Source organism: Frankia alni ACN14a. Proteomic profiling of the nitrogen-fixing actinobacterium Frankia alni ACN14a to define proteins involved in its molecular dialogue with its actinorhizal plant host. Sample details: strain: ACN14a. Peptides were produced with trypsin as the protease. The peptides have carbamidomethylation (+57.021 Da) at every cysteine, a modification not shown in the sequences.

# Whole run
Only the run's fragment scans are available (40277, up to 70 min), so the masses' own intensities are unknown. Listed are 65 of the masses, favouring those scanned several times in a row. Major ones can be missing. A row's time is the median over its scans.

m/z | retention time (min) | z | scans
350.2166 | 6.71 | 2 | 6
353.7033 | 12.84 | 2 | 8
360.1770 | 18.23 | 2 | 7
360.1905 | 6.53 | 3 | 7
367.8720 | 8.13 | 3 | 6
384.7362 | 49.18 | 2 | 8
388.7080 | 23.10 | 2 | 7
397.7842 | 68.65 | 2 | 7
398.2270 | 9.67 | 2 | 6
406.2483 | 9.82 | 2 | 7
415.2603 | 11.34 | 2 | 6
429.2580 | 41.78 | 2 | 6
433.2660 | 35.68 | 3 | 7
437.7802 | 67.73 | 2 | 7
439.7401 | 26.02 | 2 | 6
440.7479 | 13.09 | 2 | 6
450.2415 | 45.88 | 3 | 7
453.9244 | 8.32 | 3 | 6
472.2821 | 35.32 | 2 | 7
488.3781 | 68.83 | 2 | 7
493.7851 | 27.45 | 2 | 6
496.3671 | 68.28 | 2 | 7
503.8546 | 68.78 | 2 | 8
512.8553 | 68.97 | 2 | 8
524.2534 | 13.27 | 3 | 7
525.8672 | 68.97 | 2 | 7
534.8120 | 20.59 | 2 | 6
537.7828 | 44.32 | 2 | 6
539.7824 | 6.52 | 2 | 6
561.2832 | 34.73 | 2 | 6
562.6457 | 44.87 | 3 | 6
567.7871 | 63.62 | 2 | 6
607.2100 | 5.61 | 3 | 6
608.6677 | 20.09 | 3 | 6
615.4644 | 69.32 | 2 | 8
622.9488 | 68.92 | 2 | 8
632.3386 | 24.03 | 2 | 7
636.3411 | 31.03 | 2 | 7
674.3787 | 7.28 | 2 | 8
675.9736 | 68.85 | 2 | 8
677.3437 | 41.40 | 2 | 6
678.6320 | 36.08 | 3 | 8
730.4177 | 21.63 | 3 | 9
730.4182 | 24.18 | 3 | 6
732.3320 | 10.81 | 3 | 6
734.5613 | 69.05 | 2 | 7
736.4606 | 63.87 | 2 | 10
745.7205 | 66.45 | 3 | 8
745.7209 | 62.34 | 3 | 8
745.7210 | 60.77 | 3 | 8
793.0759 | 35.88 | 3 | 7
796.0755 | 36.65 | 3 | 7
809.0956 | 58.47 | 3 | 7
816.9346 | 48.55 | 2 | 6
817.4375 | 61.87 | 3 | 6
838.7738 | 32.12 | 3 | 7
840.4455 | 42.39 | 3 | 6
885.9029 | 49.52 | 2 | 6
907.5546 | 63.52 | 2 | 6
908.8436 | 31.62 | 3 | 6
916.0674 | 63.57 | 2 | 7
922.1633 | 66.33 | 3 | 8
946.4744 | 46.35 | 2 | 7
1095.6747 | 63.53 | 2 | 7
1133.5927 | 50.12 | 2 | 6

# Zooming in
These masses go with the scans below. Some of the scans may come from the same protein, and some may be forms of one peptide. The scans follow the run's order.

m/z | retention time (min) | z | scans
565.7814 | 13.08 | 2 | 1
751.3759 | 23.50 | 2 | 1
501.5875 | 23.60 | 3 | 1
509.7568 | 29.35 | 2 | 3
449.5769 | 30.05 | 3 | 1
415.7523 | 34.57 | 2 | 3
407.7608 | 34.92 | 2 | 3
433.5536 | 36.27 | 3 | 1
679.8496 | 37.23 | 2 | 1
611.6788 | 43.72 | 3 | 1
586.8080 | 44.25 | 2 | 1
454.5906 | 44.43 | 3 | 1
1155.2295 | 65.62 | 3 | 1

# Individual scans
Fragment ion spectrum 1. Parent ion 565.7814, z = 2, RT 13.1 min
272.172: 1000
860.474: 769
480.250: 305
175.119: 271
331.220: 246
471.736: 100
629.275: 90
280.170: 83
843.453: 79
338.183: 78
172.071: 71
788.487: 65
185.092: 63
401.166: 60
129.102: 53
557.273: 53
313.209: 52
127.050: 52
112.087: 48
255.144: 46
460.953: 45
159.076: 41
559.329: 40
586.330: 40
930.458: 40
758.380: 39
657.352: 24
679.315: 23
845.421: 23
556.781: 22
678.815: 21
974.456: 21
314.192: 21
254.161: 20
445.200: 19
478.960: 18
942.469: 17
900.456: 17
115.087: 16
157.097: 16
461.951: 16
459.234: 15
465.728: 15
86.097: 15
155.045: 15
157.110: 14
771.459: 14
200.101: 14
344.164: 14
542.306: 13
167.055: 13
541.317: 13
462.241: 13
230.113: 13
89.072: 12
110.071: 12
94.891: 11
Peaks accounted for: 175.12 y1 +R, 331.22 y2 +R, 559.33 y4 +LD, 480.25 y8^2, 172.07 b2 +GN, 157.11 y1-H2O, 313.21 y2-H2O, 314.19 y2-NH3, 541.32 y4-H2O, 542.31 y4-NH3, 758.38 y6-NH3, 845.42 y7-NH3, 942.47 y8-NH3, 471.74 y8-NH3^2, 155.05 b2-NH3, 556.78 prec-H2O^2, 557.27 prec-NH3^2, 401.17 internal-PSTD, 629.28 internal-PSTDLD, 86.10 Imm-L/I, 112.09 Imm-R-NH3
Likeliest peptide: GNPSTDLDRR
Probability correct: 85%

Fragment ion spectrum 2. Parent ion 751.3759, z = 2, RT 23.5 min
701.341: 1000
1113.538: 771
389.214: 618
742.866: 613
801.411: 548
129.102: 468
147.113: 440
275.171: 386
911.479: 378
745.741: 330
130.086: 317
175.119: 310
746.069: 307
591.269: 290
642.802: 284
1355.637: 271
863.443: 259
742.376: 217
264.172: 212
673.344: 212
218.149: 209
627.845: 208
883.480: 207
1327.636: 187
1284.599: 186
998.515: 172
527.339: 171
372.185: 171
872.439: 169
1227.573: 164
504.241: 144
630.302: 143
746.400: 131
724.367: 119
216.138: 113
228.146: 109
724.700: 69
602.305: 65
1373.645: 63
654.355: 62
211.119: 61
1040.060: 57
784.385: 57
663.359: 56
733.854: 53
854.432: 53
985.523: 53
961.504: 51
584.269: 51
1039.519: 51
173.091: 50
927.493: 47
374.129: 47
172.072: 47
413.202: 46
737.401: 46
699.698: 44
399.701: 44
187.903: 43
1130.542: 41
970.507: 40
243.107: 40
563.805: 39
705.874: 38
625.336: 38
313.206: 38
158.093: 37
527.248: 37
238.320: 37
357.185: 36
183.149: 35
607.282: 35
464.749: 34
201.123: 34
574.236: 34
Peaks accounted for: 147.11 y1 +K, 218.15 y2 +A, 275.17 y3 +G, 389.21 y4 +N, 504.24 y5 +D, 591.27 y6 +S, 801.41 y8 +PL, 872.44 y9 +A, 985.52 y10 +L, 228.15 b2 +AR, 357.19 b3 +E, 630.30 b5 +CL, 701.34 b6 +A, 399.70 b7^2 +P, 911.48 b8 +L, 998.52 b9 +S, 1113.54 b10 +D, 1227.57 b11 +N, 1284.60 b12 +G, 642.80 b12^2, 1355.64 b13 +A, 129.10 y1-H2O, 130.09 y1-NH3, 201.12 y2-NH3, 372.19 y4-NH3, 784.39 y8-NH3, 854.43 y9-H2O, 211.12 b2-NH3, 602.31 a5, 673.34 a6, 883.48 a8, 970.51 a9, 1327.64 a13, 742.38 prec-H2O^2, 742.87 prec-NH3^2, 172.07 internal-NG, 243.11 internal-NGA, 374.13 internal-SDNG, 413.20 internal-PLSD, 527.25 internal-PLSDN, 584.27 internal-PLSDNG
Likeliest peptide: ARECLAPLSDNGAK
Probability correct: 99%

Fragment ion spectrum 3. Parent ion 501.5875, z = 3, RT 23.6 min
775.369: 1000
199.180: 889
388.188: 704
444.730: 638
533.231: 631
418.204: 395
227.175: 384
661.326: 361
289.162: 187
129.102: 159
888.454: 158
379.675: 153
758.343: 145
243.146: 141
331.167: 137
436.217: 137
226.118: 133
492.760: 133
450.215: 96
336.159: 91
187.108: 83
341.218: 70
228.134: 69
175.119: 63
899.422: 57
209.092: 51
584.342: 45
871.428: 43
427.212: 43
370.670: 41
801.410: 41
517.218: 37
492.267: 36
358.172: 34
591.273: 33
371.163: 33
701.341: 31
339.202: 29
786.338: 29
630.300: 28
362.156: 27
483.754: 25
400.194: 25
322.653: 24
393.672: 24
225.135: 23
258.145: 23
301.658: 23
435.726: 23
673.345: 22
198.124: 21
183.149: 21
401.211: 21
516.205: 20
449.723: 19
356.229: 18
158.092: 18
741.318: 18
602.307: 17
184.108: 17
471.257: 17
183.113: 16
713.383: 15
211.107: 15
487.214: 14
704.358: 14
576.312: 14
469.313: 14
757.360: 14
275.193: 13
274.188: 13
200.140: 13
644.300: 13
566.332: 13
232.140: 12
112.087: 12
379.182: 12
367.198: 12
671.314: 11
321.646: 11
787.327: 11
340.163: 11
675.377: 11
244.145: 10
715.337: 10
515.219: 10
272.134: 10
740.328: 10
Peaks accounted for: 591.27 y6, 704.36 y7 +L, 801.41 y8 +P, 401.21 y8^2, 517.22 b4, 630.30 b5 +L, 701.34 b6 +A, 129.10 y1-H2O, 200.14 y2-H2O, 258.15 y3-NH3, 487.21 y5-NH3, 340.16 b3-NH3, 602.31 a5, 673.35 a6, 112.09 Imm-R-NH3
Likeliest peptide: ARECLAPLSDNGAK isolated at M+1
Probability correct: 65%

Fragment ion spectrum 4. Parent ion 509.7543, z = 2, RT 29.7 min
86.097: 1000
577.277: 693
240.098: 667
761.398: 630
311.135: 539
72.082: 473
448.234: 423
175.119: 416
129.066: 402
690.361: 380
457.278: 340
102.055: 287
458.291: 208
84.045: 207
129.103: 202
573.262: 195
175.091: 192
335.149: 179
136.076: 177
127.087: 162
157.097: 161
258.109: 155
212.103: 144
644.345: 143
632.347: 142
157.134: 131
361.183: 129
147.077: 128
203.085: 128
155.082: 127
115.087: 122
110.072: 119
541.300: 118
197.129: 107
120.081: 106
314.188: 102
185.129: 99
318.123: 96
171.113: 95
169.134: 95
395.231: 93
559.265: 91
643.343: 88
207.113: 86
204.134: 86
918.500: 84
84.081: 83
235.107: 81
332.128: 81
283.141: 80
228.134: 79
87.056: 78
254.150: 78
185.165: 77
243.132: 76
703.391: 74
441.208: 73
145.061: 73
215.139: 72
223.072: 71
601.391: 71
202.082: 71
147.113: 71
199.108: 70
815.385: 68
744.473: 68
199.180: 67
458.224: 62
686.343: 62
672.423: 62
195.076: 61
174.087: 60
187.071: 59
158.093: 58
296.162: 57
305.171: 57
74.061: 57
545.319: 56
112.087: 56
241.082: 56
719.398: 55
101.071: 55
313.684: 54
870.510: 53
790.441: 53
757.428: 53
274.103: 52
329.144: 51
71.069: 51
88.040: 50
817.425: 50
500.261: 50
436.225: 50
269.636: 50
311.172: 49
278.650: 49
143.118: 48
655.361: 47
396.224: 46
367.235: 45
Peaks accounted for: 175.12 y1 +R, 335.15 y2 +C, 448.23 y3 +L, 577.28 y4 +E, 690.36 y5 +L, 761.40 y6 +A, 258.11 b2 +EQ, 329.14 b3 +A, 158.09 y1-NH3, 318.12 y2-NH3, 559.27 y4-H2O, 436.23 y7-H2O^2, 240.10 b2-H2O, 241.08 b2-NH3, 311.14 b3-H2O, 102.06 a1, 157.13 internal-AL-CO, 185.13 internal-AL, 215.14 internal-LE-CO, 243.13 internal-LE, 84.05 Imm-E-H2O, 86.10 Imm-L/I, 101.07 Imm-Q, 112.09 Imm-R-NH3
Likeliest peptide: EQALELCR
Probability correct: 99%

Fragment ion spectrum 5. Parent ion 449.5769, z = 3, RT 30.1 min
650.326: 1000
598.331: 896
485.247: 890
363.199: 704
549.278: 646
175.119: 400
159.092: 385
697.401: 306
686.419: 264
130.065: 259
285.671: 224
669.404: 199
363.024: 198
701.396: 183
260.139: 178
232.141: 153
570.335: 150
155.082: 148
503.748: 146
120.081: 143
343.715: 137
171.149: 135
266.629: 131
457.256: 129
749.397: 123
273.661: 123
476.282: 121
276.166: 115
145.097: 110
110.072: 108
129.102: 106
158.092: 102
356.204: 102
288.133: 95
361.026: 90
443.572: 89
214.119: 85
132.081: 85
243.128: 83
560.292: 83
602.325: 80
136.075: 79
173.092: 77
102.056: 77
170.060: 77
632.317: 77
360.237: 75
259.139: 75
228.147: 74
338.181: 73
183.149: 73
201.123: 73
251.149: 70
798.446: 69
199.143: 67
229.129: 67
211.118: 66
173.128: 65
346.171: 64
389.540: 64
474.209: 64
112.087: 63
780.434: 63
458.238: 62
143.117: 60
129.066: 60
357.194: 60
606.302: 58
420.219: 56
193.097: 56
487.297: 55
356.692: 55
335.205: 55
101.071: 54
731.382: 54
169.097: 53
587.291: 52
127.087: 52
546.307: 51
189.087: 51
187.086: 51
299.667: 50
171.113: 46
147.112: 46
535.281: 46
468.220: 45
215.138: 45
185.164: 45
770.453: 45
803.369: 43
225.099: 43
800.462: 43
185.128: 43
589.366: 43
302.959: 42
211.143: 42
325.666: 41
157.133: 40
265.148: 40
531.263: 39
Peaks accounted for: 175.12 y1 +R, 276.17 y2 +T, 363.20 y3 +S, 549.28 y4 +W, 650.33 y5 +T, 325.67 y5^2, 749.40 y6 +V, 560.29 y9^2 +QEL, 228.15 b2 +AR, 356.20 b3 +Q, 485.25 b4 +E, 243.13 b4^2, 598.33 b5 +L, 299.67 b5^2, 697.40 b6 +V, 798.45 b7 +T, 158.09 y1-NH3, 259.14 y2-NH3, 346.17 y3-NH3, 531.26 y4-H2O, 266.63 y4-NH3^2, 632.32 y5-H2O, 731.38 y6-H2O, 211.12 b2-NH3, 468.22 b4-NH3, 780.43 b7-H2O, 570.34 a5, 669.40 a6, 770.45 a7, 443.57 prec-H2O^3, 173.13 internal-VT-CO, 189.09 internal-ST, 201.12 internal-VT, 260.14 internal-TW-CO, 288.13 internal-TW, 101.07 Imm-Q, 102.06 Imm-E, 112.09 Imm-R-NH3, 159.09 Imm-W
Likeliest peptide: ARQELVTWSTR
Probability correct: 99%

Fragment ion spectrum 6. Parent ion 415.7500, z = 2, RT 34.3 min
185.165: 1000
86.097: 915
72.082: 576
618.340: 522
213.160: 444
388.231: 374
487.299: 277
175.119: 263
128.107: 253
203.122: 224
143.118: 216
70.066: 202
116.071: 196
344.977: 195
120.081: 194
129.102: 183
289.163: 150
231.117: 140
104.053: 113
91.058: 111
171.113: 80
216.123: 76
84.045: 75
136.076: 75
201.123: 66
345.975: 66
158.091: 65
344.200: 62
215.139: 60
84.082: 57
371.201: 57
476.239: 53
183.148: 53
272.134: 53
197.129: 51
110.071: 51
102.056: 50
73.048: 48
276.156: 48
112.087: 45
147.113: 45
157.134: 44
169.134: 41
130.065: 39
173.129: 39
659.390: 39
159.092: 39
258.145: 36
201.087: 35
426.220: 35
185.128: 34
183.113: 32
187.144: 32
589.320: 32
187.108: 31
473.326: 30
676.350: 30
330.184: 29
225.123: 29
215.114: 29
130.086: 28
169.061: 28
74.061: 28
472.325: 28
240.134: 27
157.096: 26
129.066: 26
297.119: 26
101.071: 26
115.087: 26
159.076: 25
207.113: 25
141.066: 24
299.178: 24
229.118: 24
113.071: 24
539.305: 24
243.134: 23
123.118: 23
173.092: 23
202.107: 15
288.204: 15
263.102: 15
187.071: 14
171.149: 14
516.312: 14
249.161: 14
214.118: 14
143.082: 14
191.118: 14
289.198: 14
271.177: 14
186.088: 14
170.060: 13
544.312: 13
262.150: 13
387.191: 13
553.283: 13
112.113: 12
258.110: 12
Peaks accounted for: 175.12 y1 +R, 289.16 y3 +GG, 388.23 y4 +V, 487.30 y5 +V, 618.34 y6 +M, 213.16 b2 +LV, 344.20 b3 +M, 158.09 y1-NH3, 215.11 y2-NH3, 272.13 y3-NH3, 371.20 y4-NH3, 185.17 a2, 129.10 internal-VG-CO, 157.10 internal-VG, 203.12 internal-VM-CO, 214.12 internal-VGG, 231.12 internal-VM, 330.18 internal-VMV, 72.08 Imm-V, 86.10 Imm-L/I, 104.05 Imm-M, 112.09 Imm-R-NH3
Likeliest peptide: LVMVVGGR
Probability correct: 99%

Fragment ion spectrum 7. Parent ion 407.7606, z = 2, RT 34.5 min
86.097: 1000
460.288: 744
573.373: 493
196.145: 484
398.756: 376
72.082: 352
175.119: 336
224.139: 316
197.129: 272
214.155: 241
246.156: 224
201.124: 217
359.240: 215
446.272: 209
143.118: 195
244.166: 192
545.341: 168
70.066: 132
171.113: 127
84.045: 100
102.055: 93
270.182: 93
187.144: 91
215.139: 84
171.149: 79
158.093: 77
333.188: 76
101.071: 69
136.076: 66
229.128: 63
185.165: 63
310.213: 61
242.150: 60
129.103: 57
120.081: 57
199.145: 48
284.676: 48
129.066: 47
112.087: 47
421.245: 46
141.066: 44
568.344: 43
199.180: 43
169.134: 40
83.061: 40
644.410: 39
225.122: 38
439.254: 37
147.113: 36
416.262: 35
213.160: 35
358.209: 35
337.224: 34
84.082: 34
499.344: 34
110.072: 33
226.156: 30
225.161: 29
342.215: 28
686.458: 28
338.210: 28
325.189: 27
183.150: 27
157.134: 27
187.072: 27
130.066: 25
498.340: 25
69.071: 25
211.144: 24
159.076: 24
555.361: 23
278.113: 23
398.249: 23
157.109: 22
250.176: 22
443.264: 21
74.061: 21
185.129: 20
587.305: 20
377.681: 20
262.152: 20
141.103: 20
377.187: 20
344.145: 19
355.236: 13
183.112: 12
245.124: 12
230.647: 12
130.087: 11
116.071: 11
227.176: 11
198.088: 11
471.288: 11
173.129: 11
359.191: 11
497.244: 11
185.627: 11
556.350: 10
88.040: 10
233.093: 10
Peaks accounted for: 175.12 y1 +R, 246.16 y2 +A, 359.24 y3 +I, 460.29 y4 +T, 230.65 y4^2, 573.37 y5 +I, 686.46 y6 +L, 242.15 b2 +QL, 355.24 b3 +I, 157.11 y1-H2O, 158.09 y1-NH3, 229.13 y2-NH3, 342.22 y3-NH3, 443.26 y4-NH3, 555.36 y5-H2O, 556.35 y5-NH3, 224.14 b2-H2O, 225.12 b2-NH3, 337.22 b3-H2O, 338.21 b3-NH3, 439.25 b4-NH3, 101.07 a1, 214.16 a2, 398.76 prec-H2O^2, 157.13 internal-IA-CO, 185.13 internal-IA, 187.14 internal-IT-CO, 197.13 internal-IT-H2O, 199.18 internal-LI-CO, 215.14 internal-IT, 227.18 internal-LI, 74.06 Imm-T, 84.05 Imm-Q-NH3, 86.10 Imm-L/I, 112.09 Imm-R-NH3
Likeliest peptide: QLITIAR
Probability correct: 90%

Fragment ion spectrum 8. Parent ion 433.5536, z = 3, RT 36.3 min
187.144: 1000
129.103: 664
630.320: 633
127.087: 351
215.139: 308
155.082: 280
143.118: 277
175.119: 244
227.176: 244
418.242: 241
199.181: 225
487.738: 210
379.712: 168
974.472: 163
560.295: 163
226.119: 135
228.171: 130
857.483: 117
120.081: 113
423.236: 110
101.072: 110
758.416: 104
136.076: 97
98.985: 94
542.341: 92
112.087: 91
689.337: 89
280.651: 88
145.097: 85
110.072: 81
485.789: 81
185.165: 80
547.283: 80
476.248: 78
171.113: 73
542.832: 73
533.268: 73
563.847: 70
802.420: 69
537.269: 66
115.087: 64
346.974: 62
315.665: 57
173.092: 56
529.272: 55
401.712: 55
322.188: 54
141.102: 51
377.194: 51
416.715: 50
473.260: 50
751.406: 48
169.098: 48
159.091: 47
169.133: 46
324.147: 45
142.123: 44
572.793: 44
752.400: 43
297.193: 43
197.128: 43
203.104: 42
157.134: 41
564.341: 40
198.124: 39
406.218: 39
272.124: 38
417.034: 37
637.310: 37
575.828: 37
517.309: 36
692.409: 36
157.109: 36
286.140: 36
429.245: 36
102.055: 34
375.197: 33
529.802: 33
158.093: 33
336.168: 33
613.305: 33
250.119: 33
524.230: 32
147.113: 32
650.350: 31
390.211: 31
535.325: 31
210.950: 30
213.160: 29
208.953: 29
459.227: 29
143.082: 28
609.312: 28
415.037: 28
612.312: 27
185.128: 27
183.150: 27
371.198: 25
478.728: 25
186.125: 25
Peaks accounted for: 175.12 y1 +R, 322.19 y2 +F, 423.24 y3 +T, 560.30 y4 +H, 280.65 y4^2, 689.34 y5 +E, 802.42 y6 +L, 401.71 y6^2, 459.23 y7^2 +D, 974.47 y8 +G, 487.74 y8^2, 537.27 y9^2 +V, 572.79 y10^2 +A, 155.08 b2 +GP, 226.12 b3 +A, 157.11 y1-H2O, 158.09 y1-NH3, 336.17 y5-H2O^2, 478.73 y8-H2O^2, 612.31 y11-H2O^2, 127.09 a2, 198.12 a3, 272.12 internal-VGD, 286.14 internal-GDL, 102.06 Imm-E, 110.07 Imm-H, 112.09 Imm-R-NH3, 120.08 Imm-F
Likeliest peptide: GPAVGDLEHTFR
Probability correct: 99%
Further peaks fit a co-eluting peptide: TLILVKPDGVSR [z=3] - 215.14 b2, 418.24 y4, 533.27 y5, 630.32 y6, 758.42 y7, 857.48 y8

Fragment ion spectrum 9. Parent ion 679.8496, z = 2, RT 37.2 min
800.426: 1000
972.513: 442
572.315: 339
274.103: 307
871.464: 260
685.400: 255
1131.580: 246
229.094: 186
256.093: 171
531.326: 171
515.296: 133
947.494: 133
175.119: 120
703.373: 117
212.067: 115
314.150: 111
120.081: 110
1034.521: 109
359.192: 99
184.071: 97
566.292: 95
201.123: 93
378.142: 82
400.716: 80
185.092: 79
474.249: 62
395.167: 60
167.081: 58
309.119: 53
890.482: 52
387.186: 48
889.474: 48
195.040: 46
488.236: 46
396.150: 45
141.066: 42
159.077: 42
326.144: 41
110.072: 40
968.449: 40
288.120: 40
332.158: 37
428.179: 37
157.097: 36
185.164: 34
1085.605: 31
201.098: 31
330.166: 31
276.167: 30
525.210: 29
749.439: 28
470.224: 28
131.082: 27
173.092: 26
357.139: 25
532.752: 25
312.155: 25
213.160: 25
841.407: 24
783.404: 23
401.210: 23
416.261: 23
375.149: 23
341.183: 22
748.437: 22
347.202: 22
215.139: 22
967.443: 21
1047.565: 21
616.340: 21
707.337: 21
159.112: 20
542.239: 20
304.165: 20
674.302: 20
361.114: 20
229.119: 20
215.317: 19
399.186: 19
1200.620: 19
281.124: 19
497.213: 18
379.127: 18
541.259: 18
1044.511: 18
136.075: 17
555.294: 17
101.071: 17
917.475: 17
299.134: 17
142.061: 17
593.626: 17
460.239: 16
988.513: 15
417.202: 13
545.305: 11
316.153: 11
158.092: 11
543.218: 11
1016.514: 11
Peaks accounted for: 175.12 y1 +R, 276.17 y2 +T, 347.20 y3 +A, 515.30 y5 +PA, 572.32 y6 +G, 685.40 y7 +L, 800.43 y8 +D, 400.72 y8^2, 871.46 y9 +A, 972.51 y10 +T, 1085.61 y11 +I, 1200.62 y12 +D, 159.08 b2 +AS, 274.10 b3 +D, 387.19 b4 +I, 488.24 b5 +T, 674.30 b7 +AD, 158.09 y1-NH3, 401.21 y4-NH3, 555.29 y6-NH3, 783.40 y8-NH3, 141.07 b2-H2O, 256.09 b3-H2O, 470.22 b5-H2O, 541.26 b6-H2O, 131.08 a2, 359.19 a4, 460.24 a5, 173.09 internal-TA, 201.12 internal-DI-CO, 215.14 internal-IT, 229.12 internal-DI, 288.12 internal-TAD, 312.16 internal-DIT-H2O, 316.15 internal-SDI, 330.17 internal-DIT, 341.18 internal-PAAT, 417.20 internal-SDIT
Likeliest peptide: ASDITADLGPAATR
Probability correct: 99%
Further peaks fit a co-eluting peptide: NNPSFPGDSGVIR [z=2] - 229.09 b2, 326.14 b3, 531.33 y5, 703.37 y7, 947.49 y9, 1034.52 y10, 1131.58 y11

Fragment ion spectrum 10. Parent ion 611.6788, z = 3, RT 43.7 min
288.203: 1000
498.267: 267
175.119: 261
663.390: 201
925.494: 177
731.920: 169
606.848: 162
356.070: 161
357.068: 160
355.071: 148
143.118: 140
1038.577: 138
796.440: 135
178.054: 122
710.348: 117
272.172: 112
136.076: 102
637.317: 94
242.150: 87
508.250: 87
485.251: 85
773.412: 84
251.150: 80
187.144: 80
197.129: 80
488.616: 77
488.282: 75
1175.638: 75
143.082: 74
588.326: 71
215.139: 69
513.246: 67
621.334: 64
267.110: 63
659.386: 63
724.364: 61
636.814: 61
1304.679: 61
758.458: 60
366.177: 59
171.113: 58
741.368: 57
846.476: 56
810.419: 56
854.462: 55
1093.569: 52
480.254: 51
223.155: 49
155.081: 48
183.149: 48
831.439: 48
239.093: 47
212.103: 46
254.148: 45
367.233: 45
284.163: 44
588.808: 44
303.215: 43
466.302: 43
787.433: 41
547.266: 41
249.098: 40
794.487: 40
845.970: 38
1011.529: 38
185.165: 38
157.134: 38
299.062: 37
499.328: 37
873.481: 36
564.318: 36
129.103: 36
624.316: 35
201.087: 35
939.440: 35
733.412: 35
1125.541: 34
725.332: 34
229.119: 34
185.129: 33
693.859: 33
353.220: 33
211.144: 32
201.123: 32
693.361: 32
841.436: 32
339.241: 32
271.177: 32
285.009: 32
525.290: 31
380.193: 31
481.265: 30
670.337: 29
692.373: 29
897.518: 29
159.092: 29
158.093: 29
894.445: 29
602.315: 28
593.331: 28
Peaks accounted for: 175.12 y1 +R, 288.20 y2 +I, 787.43 y6, 606.85 y11^2, 663.39 y12^2 +L, 731.92 y13^2 +H, 796.44 y14^2 +E, 845.97 y15^2 +V, 564.32 y15^3, 143.08 b2 +AA, 242.15 b3 +V, 508.25 b5 +EH, 621.33 b6 +L, 692.37 b7 +A, 488.28 b10^2 +LAV, 773.41 b15^2, 158.09 y1-NH3, 271.18 y2-NH3, 841.44 y7-NH3, 480.25 a5, 366.18 internal-VEH, 380.19 internal-EHL, 846.48 y15^2 iso1
Likeliest peptide: AAVEHLALAVAMRPDIR
Probability correct: 99%

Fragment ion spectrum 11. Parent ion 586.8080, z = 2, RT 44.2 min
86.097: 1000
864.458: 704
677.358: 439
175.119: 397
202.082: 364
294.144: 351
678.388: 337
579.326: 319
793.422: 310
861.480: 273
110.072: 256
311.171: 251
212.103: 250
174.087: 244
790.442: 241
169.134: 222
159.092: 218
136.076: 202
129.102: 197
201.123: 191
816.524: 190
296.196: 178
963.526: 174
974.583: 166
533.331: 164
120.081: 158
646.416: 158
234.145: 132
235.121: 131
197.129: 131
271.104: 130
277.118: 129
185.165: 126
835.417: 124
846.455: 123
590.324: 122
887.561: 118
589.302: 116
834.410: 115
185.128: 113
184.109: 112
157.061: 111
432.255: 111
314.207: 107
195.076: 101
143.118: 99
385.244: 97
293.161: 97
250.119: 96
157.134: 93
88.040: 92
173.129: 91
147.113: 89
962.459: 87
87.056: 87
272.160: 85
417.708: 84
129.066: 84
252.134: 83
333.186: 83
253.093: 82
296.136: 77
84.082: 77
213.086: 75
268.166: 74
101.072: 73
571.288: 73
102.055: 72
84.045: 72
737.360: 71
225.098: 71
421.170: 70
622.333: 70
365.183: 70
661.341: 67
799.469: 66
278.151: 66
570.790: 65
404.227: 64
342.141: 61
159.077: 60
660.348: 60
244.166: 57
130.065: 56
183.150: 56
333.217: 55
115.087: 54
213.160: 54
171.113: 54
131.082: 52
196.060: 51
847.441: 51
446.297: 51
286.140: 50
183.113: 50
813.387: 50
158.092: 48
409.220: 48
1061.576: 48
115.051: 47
Peaks accounted for: 175.12 y1 +R, 432.26 y4 +GLS, 590.32 y6 +SA, 201.12 b2 +TV, 158.09 y1-NH3, 183.11 b2-H2O, 173.13 a2, 86.10 Imm-L/I, 110.07 Imm-H
Likeliest peptide: TVTSGHSAGLSR
Probability correct: 25%

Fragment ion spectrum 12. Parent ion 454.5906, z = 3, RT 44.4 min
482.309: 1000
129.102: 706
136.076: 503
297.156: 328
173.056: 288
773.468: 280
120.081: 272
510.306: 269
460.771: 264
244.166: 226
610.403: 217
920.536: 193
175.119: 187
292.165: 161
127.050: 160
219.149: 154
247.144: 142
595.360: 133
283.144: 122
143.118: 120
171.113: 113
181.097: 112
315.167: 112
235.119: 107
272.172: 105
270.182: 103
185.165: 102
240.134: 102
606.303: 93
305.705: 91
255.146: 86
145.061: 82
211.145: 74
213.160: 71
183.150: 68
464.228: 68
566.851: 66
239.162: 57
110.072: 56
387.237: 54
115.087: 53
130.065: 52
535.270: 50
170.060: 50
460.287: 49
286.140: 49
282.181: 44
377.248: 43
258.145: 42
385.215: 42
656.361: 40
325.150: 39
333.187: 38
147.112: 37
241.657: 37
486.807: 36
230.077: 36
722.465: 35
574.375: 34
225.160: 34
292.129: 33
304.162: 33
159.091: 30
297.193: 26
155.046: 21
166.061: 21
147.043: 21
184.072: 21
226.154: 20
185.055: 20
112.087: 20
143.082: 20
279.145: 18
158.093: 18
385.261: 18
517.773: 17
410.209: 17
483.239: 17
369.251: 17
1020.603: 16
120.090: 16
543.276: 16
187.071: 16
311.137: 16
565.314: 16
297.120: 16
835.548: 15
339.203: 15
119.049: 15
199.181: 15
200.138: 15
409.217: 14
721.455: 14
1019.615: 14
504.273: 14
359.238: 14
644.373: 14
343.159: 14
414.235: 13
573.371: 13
Peaks accounted for: no assignments
Likeliest peptide: unassigned

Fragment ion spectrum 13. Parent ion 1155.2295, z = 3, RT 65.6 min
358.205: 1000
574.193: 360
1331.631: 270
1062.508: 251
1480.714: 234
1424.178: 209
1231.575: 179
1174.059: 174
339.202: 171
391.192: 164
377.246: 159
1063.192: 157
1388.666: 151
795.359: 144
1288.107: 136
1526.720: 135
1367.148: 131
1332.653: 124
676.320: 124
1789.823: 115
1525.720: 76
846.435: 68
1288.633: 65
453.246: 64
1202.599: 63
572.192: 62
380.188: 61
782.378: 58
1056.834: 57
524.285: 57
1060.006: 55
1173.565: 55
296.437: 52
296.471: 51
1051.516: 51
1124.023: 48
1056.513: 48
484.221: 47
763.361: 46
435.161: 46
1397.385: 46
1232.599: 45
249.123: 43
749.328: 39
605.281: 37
Peaks accounted for: no assignments
Likeliest peptide: no peptide assigned

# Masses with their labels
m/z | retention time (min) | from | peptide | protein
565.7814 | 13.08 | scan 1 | GNPSTDLDRR | PLD phosphodiesterase domain-containing protein (Q0RPY2)
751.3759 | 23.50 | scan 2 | ARECLAPLSDNGAK | Heptaprenyl diphosphate synthase component II (HEPPP synthase subunit 2) (Q0RRV4)
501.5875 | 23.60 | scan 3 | ARECLAPLSDNGAK isolated at M+1 (uncertain) | Heptaprenyl diphosphate synthase component II (HEPPP synthase subunit 2) (Q0RRV4), if the peptide is right
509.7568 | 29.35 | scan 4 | EQALELCR | PLD phosphodiesterase domain-containing protein (Q0RPY2)
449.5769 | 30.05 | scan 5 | ARQELVTWSTR | Heptaprenyl diphosphate synthase component II (HEPPP synthase subunit 2) (Q0RRV4)
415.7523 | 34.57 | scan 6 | LVMVVGGR | CdaR GGDEF-like domain-containing protein (Q0RE15)
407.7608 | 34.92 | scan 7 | QLITIAR | Fatty acid ABC transporter ATP-binding/permease protein (Q0RSK4)
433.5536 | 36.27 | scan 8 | GPAVGDLEHTFR | PLD phosphodiesterase domain-containing protein (Q0RPY2)
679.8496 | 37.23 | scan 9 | ASDITADLGPAATR | Heptaprenyl diphosphate synthase component II (HEPPP synthase subunit 2) (Q0RRV4)
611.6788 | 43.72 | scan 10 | AAVEHLALAVAMRPDIR | Uncharacterized protein (Q0RFB8)
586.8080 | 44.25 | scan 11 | TVTSGHSAGLSR (only a guess) | CdaR GGDEF-like domain-containing protein (Q0RE15), if the peptide is right
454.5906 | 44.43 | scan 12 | unassigned | -
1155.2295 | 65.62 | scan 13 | unassigned | -

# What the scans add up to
- Scans 1, 4 and 8: 3 peptides of PLD phosphodiesterase domain-containing protein (FRAAL1744, Q0RPY2). These scans cover residues 54-63, 244-255 and 393-400 of its 574 residues.
- Scans 2, 5 and 9: 3 peptides of Heptaprenyl diphosphate synthase component II (HEPPP synthase subunit 2) (FRAAL1046, Q0RRV4). These scans cover residues 88-101 and 257-281 of its 296 residues. Scan 3 may belong here too.